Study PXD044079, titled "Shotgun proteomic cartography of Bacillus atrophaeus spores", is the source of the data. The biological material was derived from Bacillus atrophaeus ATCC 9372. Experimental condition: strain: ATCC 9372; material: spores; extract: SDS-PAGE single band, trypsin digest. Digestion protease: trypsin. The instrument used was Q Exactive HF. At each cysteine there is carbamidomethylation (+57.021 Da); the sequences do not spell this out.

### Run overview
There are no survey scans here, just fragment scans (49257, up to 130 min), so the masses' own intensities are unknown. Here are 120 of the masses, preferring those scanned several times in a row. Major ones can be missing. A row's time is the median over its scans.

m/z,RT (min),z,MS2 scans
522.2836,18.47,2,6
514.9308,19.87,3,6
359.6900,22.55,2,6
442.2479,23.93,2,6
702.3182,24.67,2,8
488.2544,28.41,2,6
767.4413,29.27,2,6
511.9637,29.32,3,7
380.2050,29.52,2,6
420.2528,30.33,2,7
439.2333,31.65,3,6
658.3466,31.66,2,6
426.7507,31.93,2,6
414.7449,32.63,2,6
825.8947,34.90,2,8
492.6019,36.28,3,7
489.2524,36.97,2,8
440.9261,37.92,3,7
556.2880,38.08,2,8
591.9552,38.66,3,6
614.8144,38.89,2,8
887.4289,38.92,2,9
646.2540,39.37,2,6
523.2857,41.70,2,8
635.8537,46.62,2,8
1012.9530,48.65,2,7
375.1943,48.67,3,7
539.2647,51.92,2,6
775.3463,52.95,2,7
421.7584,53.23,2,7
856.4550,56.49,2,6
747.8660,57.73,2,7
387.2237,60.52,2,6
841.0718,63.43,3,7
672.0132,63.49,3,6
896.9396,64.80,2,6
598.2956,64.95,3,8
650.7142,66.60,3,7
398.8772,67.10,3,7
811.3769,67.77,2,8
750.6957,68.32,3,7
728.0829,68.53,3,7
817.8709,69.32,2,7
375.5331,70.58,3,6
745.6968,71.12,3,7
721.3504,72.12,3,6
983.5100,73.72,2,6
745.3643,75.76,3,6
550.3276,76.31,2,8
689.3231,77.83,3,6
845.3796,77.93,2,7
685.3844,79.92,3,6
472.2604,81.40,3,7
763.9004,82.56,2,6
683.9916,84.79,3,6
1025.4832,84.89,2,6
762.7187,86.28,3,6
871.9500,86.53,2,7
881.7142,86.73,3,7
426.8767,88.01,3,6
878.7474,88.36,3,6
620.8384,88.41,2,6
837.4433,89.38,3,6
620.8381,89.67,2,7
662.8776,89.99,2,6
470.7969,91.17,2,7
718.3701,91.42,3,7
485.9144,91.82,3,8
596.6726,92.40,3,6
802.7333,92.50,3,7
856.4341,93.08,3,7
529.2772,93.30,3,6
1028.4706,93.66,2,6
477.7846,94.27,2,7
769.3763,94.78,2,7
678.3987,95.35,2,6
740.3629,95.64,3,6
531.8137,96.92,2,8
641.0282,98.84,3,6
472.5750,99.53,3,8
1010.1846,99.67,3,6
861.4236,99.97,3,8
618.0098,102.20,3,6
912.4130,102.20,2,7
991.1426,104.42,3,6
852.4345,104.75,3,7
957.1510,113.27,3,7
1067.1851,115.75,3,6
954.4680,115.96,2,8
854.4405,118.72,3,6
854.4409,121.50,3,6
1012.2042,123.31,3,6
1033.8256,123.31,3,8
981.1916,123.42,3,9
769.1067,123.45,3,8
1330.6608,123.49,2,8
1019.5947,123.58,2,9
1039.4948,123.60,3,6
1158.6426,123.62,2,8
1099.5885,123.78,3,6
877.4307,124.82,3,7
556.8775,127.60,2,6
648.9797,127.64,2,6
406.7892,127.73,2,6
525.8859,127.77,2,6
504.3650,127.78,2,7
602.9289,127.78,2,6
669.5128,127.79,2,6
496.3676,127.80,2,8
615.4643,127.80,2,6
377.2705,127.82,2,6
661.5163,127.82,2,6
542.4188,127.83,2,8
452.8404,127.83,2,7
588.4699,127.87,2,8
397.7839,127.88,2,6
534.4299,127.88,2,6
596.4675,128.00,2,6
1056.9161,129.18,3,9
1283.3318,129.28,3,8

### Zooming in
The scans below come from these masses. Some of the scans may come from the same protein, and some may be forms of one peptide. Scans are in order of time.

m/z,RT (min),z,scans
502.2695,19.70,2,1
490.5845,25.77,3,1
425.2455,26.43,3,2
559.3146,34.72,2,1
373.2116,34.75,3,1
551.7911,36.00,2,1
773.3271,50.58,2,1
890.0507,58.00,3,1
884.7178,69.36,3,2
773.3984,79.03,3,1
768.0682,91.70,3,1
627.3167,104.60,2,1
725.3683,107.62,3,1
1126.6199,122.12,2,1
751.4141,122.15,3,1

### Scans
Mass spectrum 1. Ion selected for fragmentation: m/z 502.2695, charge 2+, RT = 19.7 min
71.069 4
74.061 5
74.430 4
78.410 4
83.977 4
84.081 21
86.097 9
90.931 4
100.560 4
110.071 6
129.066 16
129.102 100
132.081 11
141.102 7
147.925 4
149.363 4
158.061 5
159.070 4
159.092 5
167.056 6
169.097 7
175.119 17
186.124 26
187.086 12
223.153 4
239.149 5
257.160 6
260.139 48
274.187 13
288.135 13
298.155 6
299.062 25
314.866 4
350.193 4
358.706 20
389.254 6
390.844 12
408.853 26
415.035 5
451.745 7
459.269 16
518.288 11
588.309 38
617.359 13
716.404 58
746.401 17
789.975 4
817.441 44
Identified fragments: 175.12 = y1 | 274.19 = y2 | 459.27 = y4 | 588.31 = y5 | 716.40 = y6 | 358.71 = y6(2+) | 451.75 = y7(2+) | 288.14 = b2 | 257.16 = y2-NH3 | 350.19 = y6-NH3(2+) | 74.06 = a1 | 260.14 = a2 | 84.08 = immonium K-NH3 | 159.09 = immonium W
Best hit: TWKEQGVR
Assignment confidence: very high
Apparently also in the isolation window: GKAEVETIR, 2+, precursor 501.78. Ions: 186.12 = b2 | 389.25 = y3 | 617.36 = y5 | 746.40 = y6 | 817.44 = y7

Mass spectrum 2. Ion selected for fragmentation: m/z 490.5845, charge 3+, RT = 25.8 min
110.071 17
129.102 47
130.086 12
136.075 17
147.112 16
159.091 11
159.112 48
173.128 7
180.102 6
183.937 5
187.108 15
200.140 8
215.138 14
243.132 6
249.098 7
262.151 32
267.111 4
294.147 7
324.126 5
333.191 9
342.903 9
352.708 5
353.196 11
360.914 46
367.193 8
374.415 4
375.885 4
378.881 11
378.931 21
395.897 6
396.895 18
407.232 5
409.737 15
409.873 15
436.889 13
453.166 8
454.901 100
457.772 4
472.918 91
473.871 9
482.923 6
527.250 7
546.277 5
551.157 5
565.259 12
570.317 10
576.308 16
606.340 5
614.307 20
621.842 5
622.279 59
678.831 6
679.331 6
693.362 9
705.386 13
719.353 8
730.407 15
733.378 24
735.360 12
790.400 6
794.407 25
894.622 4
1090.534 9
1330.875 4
Identified fragments: 147.11 = y1 | 333.19 = y2 | 576.31 = y5 | 352.71 = y6(2+) | 1090.53 = y10 | 614.31 = y11(2+) | 409.87 = y11(3+) | 678.83 = y12(2+) | 243.13 = b2 | 129.10 = y1-H2O | 130.09 = y1-NH3 | 215.14 = a2 | 110.07 = immonium H | 159.09 = immonium W | 679.33 = y12(2+) M+1
Best hit: IEHGEEAKGSVWK
Assignment confidence: high

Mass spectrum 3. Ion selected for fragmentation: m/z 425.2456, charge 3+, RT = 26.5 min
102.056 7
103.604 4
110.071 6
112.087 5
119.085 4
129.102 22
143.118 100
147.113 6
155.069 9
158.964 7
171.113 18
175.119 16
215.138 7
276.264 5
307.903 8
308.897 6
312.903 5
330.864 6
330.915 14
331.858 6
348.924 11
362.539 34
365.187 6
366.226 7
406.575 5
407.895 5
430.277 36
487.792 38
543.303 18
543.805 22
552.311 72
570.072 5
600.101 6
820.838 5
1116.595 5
Identified fragments: 175.12 = y1 | 366.23 = y6(2+) | 430.28 = y7(2+) | 487.79 = y8(2+) | 552.31 = y9(2+) | 171.11 = b2 | 543.30 = y9-H2O(2+) | 143.12 = a2 | 102.06 = immonium E | 112.09 = immonium R-NH3 | 543.81 = y9-H2O(2+) M+1
Best hit: GLEDKTVTVRR
Assignment confidence: very high

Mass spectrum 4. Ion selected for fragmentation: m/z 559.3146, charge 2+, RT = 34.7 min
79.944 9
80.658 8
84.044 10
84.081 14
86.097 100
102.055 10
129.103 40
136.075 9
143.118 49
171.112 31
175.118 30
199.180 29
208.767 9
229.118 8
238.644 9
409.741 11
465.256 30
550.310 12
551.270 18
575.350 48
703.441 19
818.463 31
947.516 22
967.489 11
Compared with scan 3, this peptide measures about 156.10 Da lighter. The peaks in common include that scan's b2 and y1. Moved by the same mass, divided by the ion's charge: that scan's y8(2+) to 409.74 (y7(2+) here).
Identified fragments: 175.12 = y1 | 575.35 = y5 | 703.44 = y6 | 818.46 = y7 | 409.74 = y7(2+) | 947.52 = y8 | 171.11 = b2 | 465.26 = y8-H2O(2+) | 143.12 = a2 | 550.31 = parent-H2O(2+) | 84.04 = immonium E-H2O | 84.08 = immonium K-NH3 | 86.10 = immonium L/I | 102.06 = immonium E
Best hit: GLEDKTVTVR
Assignment confidence: very high

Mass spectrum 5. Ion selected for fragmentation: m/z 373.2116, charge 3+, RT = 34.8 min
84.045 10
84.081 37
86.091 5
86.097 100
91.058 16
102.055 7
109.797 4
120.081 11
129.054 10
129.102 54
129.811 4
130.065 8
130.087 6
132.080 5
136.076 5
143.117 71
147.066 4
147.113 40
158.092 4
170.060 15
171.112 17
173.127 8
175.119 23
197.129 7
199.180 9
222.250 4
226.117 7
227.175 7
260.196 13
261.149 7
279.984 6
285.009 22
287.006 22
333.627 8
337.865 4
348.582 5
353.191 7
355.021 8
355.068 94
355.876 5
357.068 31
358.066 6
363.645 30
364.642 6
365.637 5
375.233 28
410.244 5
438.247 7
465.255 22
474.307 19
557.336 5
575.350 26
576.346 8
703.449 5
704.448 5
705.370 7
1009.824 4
The same neutral mass as scan 4, in a different charge state and at about the same time. The peaks in common include that scan's b2, y1, y5 and y6.
Identified fragments: 175.12 = y1 | 375.23 = y3 | 474.31 = y4 | 575.35 = y5 | 703.45 = y6 | 171.11 = b2 | 158.09 = y1-NH3 | 557.34 = y5-H2O | 465.26 = y8-H2O(2+) | 143.12 = a2 | 84.05 = immonium E-H2O | 84.08 = immonium K-NH3 | 86.10 = immonium L/I | 102.06 = immonium E
Best hit: GLEDKTVTVR
Assignment confidence: very high

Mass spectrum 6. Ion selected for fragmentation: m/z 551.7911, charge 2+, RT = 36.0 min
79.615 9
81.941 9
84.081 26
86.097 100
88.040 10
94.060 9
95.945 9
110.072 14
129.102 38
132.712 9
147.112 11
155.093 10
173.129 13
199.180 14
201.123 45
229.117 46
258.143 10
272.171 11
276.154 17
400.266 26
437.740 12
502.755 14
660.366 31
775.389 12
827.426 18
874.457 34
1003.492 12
Identified fragments: 147.11 = y1 | 276.15 = y2 | 660.37 = y5 | 775.39 = y6 | 874.46 = y7 | 1003.49 = y8 | 229.12 = b2 | 827.43 = b7 | 129.10 = y1-H2O | 258.14 = y2-H2O | 201.12 = a2 | 84.08 = immonium K-NH3 | 86.10 = immonium L/I | 88.04 = immonium D
Best hit: VEVDIRDEK
Assignment confidence: very high

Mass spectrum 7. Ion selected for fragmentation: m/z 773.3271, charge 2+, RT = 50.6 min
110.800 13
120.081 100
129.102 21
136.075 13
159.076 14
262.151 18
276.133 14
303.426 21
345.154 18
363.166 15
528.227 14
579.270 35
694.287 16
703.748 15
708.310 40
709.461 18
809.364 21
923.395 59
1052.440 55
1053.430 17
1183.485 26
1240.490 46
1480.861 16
Identified fragments: 262.15 = y2 | 579.27 = y5 | 708.31 = y6 | 809.36 = y7 | 923.40 = y8 | 1052.44 = y9 | 1183.49 = y10 | 1240.49 = y11 | 694.29 = y12(2+) | 159.08 = b2 | 363.17 = b4 | 345.15 = b4-H2O | 276.13 = AFG internal | 120.08 = immonium F
Best hit: SAFGMENTESTESR
Assignment confidence: very high

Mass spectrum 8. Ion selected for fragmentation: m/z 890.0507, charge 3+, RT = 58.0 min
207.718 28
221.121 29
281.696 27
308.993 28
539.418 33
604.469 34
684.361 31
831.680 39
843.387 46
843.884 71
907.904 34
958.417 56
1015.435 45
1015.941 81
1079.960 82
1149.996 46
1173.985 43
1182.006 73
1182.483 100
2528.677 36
Identified fragments: 843.39 = y15(2+) | 907.90 = y16(2+) | 958.42 = y17(2+) | 1015.44 = y18(2+) | 1079.96 = y19(2+) | 1182.01 = y21(2+) | 1150.00 = y21-CH4SO(2+) | 843.88 = y15(2+) M+1 | 1015.94 = y18(2+) M+1
Best hit: SAFGM(ox)ENTESTESRSDQESFGEVK
Assignment confidence: high

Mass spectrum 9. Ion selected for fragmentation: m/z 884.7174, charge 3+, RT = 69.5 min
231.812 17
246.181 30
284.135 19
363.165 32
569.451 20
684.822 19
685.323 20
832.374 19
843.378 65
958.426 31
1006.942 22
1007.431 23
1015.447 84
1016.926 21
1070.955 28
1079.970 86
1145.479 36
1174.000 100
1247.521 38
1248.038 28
Against scan 8, this peptide measures about 16.00 Da lighter. Shared peaks include scan 8's y15(2+), y17(2+), y18(2+) and y19(2+). Moved by the same mass, divided by the ion's charge: that scan's y21(2+) to 1174.00.
Identified fragments: 246.18 = y2 | 684.82 = y12(2+) | 843.38 = y15(2+) | 958.43 = y17(2+) | 1015.45 = y18(2+) | 1079.97 = y19(2+) | 1145.48 = y20(2+) | 1174.00 = y21(2+) | 1247.52 = y22(2+) | 363.17 = b4 | 1006.94 = y18-NH3(2+) | 1070.96 = y19-H2O(2+) | 685.32 = y12(2+) M+1
Best hit: SAFGMENTESTESRSDQESFGEVK
Assignment confidence: high

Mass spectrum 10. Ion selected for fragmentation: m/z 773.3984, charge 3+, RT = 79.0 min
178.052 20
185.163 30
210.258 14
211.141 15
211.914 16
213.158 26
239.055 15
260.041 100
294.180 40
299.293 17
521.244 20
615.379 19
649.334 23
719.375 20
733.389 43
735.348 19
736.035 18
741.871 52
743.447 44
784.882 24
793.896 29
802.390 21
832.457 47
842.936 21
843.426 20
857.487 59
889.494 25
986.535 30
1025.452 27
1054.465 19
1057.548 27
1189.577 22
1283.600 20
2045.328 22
Identified fragments: 615.38 = y5 | 743.45 = y7 | 857.49 = y8 | 986.54 = y9 | 1057.55 = y10 | 842.94 = y16(2+) | 211.14 = b2 | 521.24 = b4 | 733.39 = b6 | 832.46 = b7 | 889.49 = b8 | 649.33 = y12-NH3(2+) | 735.35 = y14-NH3(2+) | 784.88 = y15-NH3(2+) | 719.38 = PYM(ox)LVV internal
Best hit: IPYM(ox)LVVGDQEAENGAVNVRK
Assignment confidence: high

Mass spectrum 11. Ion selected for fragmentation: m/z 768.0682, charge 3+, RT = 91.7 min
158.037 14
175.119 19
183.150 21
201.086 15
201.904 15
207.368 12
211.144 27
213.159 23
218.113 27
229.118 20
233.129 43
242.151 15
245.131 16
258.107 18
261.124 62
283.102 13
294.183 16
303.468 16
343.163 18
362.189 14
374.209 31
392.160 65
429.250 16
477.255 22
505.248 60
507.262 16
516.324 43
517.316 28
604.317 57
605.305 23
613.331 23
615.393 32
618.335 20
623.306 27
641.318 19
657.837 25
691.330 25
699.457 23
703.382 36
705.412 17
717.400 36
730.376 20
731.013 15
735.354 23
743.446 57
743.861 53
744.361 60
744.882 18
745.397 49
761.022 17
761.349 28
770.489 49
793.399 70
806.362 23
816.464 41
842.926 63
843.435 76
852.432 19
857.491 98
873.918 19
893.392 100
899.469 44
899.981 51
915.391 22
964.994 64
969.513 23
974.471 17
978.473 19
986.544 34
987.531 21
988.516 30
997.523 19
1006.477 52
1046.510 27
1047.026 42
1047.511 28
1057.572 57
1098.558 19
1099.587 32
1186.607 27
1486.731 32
Compared with scan 10, this peptide measures about 15.99 Da lighter. Shared peaks include scan 10's b2, y5, y7, y8, y9 and y16(2+). Shifted by that mass: that scan's b4 to 505.25, b6 to 717.40, b7 to 816.46.
Identified fragments: 516.32 = y4 | 615.39 = y5 | 743.45 = y7 | 857.49 = y8 | 429.25 = y8(2+) | 986.54 = y9 | 1057.57 = y10 | 1186.61 = y11 | 657.84 = y12(2+) | 1486.73 = y14 | 743.86 = y14(2+) | 793.40 = y15(2+) | 842.93 = y16(2+) | 899.47 = y17(2+) | 964.99 = y18(2+) | 1046.51 = y19(2+) | 211.14 = b2 | 374.21 = b3 | 505.25 = b4 | 618.34 = b5 | 717.40 = b6 | 816.46 = b7 | 988.52 = b9 | 969.51 = y9-NH3 | 735.35 = y14-NH3(2+) | 1098.56 = b10-H2O | 183.15 = a2 | 477.26 = a4 | 201.09 = EA internal | 213.16 = LV internal | 233.13 = PY-CO internal | 245.13 = ML internal | 258.11 = QE internal | 261.12 = PY internal | 392.16 = PYM internal | 507.26 = YMLV internal | 604.32 = PYMLV internal | 703.38 = PYMLVV internal | 744.36 = y14(2+) M+1 | 843.44 = y16(2+) M+1
Best hit: IPYMLVVGDQEAENGAVNVRK
Assignment confidence: very high

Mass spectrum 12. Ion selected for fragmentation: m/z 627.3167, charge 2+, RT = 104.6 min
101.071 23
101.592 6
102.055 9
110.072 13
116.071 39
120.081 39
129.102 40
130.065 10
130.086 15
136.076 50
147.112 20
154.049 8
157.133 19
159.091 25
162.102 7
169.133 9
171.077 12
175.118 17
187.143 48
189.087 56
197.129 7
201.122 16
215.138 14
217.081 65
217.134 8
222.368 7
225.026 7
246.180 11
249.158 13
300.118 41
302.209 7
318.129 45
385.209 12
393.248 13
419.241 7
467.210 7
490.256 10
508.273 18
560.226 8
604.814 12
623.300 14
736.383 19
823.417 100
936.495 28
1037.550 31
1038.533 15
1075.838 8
Identified fragments: 147.11 = y1 | 246.18 = y2 | 393.25 = y3 | 508.27 = y4 | 623.30 = y5 | 736.38 = y6 | 823.42 = y7 | 936.50 = y8 | 1037.55 = y9 | 217.08 = b2 | 318.13 = b3 | 129.10 = y1-H2O | 130.09 = y1-NH3 | 300.12 = b3-H2O | 189.09 = a2 | 187.14 = TI-CO internal | 197.13 = TI-H2O internal | 201.12 = IS internal | 215.14 = TI internal | 102.06 = immonium E | 120.08 = immonium F
Best hit: SETISLDDFVK
Assignment confidence: very high

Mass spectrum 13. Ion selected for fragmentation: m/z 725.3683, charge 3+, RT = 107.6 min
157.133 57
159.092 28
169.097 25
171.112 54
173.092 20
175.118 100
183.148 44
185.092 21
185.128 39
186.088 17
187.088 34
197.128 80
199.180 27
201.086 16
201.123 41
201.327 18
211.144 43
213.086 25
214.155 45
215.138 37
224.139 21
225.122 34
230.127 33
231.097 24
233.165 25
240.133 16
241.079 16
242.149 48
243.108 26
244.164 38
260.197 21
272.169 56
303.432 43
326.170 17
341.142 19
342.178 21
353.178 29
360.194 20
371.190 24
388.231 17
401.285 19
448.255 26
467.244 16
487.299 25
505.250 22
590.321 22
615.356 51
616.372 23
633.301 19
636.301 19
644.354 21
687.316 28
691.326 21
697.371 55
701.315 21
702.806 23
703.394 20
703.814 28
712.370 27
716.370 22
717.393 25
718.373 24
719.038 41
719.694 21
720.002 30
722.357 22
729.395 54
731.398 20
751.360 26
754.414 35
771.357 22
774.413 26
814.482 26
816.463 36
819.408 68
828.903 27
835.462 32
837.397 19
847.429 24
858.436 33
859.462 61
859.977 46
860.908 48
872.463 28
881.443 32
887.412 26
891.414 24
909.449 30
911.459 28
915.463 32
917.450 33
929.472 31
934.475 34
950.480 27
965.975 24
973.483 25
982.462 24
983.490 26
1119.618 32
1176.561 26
Relative to scan 11, the neutral mass is about 128.10 Da lighter. Recurring here: scan 11's b2, b4, b6 and b7. Moved by the same mass: scan 11's y4 to 388.23 (y3 here), y5 to 487.30 (y4 here), y7 to 615.36 (y6 here), y8 to 729.40 (y7 here), y9 to 858.44 (y8 here).
Identified fragments: 175.12 = y1 | 388.23 = y3 | 487.30 = y4 | 615.36 = y6 | 729.40 = y7 | 858.44 = y8 | 929.47 = y9 | 982.46 = y18(2+) | 211.14 = b2 | 505.25 = b4 | 717.39 = b6 | 816.46 = b7 | 712.37 = y7-NH3 | 911.46 = y9-H2O | 973.48 = y18-H2O(2+) | 183.15 = a2 | 719.69 = parent-NH3(3+)
Best hit: IPYMLVVGDQEAENGAVNVR
Assignment confidence: very high

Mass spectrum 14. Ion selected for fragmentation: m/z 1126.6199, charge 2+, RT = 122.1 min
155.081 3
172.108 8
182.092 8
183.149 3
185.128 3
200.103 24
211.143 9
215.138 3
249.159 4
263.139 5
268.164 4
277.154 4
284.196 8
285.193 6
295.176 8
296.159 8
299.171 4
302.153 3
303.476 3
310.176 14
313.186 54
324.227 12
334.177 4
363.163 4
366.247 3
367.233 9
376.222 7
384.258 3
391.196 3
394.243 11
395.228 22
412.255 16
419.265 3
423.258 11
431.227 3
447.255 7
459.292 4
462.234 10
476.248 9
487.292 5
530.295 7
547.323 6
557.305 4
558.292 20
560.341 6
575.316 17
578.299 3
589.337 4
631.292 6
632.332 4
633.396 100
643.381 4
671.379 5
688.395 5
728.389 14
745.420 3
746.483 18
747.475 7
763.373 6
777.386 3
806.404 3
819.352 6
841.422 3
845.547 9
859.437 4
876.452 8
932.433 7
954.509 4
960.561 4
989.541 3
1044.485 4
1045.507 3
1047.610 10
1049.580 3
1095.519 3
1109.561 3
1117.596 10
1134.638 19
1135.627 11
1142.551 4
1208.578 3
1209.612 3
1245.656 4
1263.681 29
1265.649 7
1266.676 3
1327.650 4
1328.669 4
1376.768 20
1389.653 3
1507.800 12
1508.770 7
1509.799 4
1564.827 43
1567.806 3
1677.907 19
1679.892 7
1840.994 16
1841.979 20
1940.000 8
Identified fragments: 310.18 = y2 | 423.26 = y3 | 633.40 = y5 | 746.48 = y6 | 845.55 = y7 | 960.56 = y8 | 1047.61 = y9 | 1134.64 = y10 | 1263.68 = y11 | 1376.77 = y12 | 1507.80 = y13 | 1564.83 = y14 | 1677.91 = y15 | 1840.99 = y16 | 200.10 = b2 | 313.19 = b3 | 412.26 = b4 | 575.32 = b5 | 688.40 = b6 | 745.42 = b7 | 876.45 = b8 | 989.54 = b9 | 1245.66 = y11-H2O | 182.09 = b2-H2O | 295.18 = b3-H2O | 296.16 = b3-NH3 | 394.24 = b4-H2O | 395.23 = b4-NH3 | 557.31 = b5-H2O | 558.29 = b5-NH3 | 671.38 = b6-NH3 | 728.39 = b7-NH3 | 859.44 = b8-NH3 | 1389.65 = b13-H2O | 172.11 = a2 | 285.19 = a3 | 384.26 = a4 | 547.32 = a5 | 1117.60 = parent-H2O(2+) | 183.15 = LP-CO internal | 185.13 = AI internal | 211.14 = LP internal | 249.16 = YL-CO internal | 263.14 = VY internal | 277.15 = YL internal | 284.20 = AIV internal | 302.15 = LGM internal | 324.23 = LPL internal | 334.18 = YLG internal | 376.22 = IVY internal | 487.29 = PLLY internal
Best hit: QAIVYLGMIESSDVLPLLYK
Assignment confidence: very high

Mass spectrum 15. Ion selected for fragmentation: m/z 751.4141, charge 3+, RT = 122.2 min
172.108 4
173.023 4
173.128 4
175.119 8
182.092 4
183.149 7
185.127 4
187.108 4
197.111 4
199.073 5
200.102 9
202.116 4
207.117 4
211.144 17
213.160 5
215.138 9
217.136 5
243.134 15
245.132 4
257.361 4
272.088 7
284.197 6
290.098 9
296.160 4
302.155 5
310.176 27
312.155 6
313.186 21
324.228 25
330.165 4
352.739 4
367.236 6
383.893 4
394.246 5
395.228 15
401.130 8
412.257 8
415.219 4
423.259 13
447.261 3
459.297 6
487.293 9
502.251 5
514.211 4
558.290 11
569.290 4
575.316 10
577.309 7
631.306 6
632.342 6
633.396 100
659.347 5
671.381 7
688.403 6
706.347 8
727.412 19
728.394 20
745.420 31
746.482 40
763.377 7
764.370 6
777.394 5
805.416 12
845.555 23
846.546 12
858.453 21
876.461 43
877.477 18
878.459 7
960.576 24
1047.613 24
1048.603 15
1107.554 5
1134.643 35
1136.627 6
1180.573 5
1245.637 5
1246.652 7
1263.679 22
The same neutral mass as scan 14, at another charge and at about the same time. Recurring here: that scan's y3, y5, y6, y7, y8, y9, y10 and y11.
Identified fragments: 310.18 = y2 | 423.26 = y3 | 633.40 = y5 | 746.48 = y6 | 845.56 = y7 | 960.58 = y8 | 1047.61 = y9 | 1134.64 = y10 | 1263.68 = y11 | 632.34 = y11(2+) | 200.10 = b2 | 313.19 = b3 | 412.26 = b4 | 575.32 = b5 | 688.40 = b6 | 745.42 = b7 | 876.46 = b8 | 1246.65 = y11-NH3 | 182.09 = b2-H2O | 296.16 = b3-NH3 | 394.25 = b4-H2O | 395.23 = b4-NH3 | 558.29 = b5-NH3 | 671.38 = b6-NH3 | 727.41 = b7-H2O | 728.39 = b7-NH3 | 858.45 = b8-H2O | 172.11 = a2 | 183.15 = LP-CO internal | 185.13 = AI internal | 211.14 = LP internal | 213.16 = IV internal | 215.14 = IE-CO internal | 217.14 = MI-CO internal | 243.13 = IE internal | 245.13 = MI internal | 272.09 = SSD-H2O internal | 284.20 = AIV internal | 290.10 = SSD internal | 302.16 = LGM internal | 312.16 = IES-H2O internal | 324.23 = LPL internal | 330.17 = IES internal | 415.22 = SDVL internal | 447.26 = AIVY internal | 487.29 = PLLY internal
Best hit: QAIVYLGMIESSDVLPLLYK
Assignment confidence: very high

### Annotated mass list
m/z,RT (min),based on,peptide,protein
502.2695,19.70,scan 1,TWKEQGVR,Lyase (A0ABM5LXT6)
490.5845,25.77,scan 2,IEHGEEAKGSVWK,Lyase (A0ABM5LXT6)
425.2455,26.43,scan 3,GLEDKTVTVRR,Lyase (A0ABM5LXT6)
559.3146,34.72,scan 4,GLEDKTVTVR,Lyase (A0ABM5LXT6)
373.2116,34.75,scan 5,GLEDKTVTVR,Lyase (A0ABM5LXT6)
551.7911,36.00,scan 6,VEVDIRDEK,thrS
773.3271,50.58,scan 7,SAFGMENTESTESR,Lyase (A0ABM5LXT6)
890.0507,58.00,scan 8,SAFGM(ox)ENTESTESRSDQESFGEVK,Lyase (A0ABM5LXT6)
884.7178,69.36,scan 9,SAFGMENTESTESRSDQESFGEVK,Lyase (A0ABM5LXT6)
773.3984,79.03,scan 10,IPYM(ox)LVVGDQEAENGAVNVRK,thrS
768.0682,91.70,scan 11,IPYMLVVGDQEAENGAVNVRK,thrS
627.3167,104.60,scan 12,SETISLDDFVK,thrS
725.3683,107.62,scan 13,IPYMLVVGDQEAENGAVNVR,thrS
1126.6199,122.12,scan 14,QAIVYLGMIESSDVLPLLYK,Lyase (A0ABM5LXT6)
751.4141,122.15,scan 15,QAIVYLGMIESSDVLPLLYK,Lyase (A0ABM5LXT6)

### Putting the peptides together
- Scans 1, 2, 3, 4, 5, 7, 8, 9, 14 and 15: 7 peptides of Lyase (BATR1942_08790, A0ABM5LXT6). These scans cover residues 81-104, 153-160, 253-283 and 354-366 of its 376 residues.
- Scans 6, 10, 11, 12 and 13: 4 peptides of Threonine--tRNA ligase (thrS, A0ABM5LZS5). These scans cover residues 578-586, 599-619 and 625-635 of its 643 residues.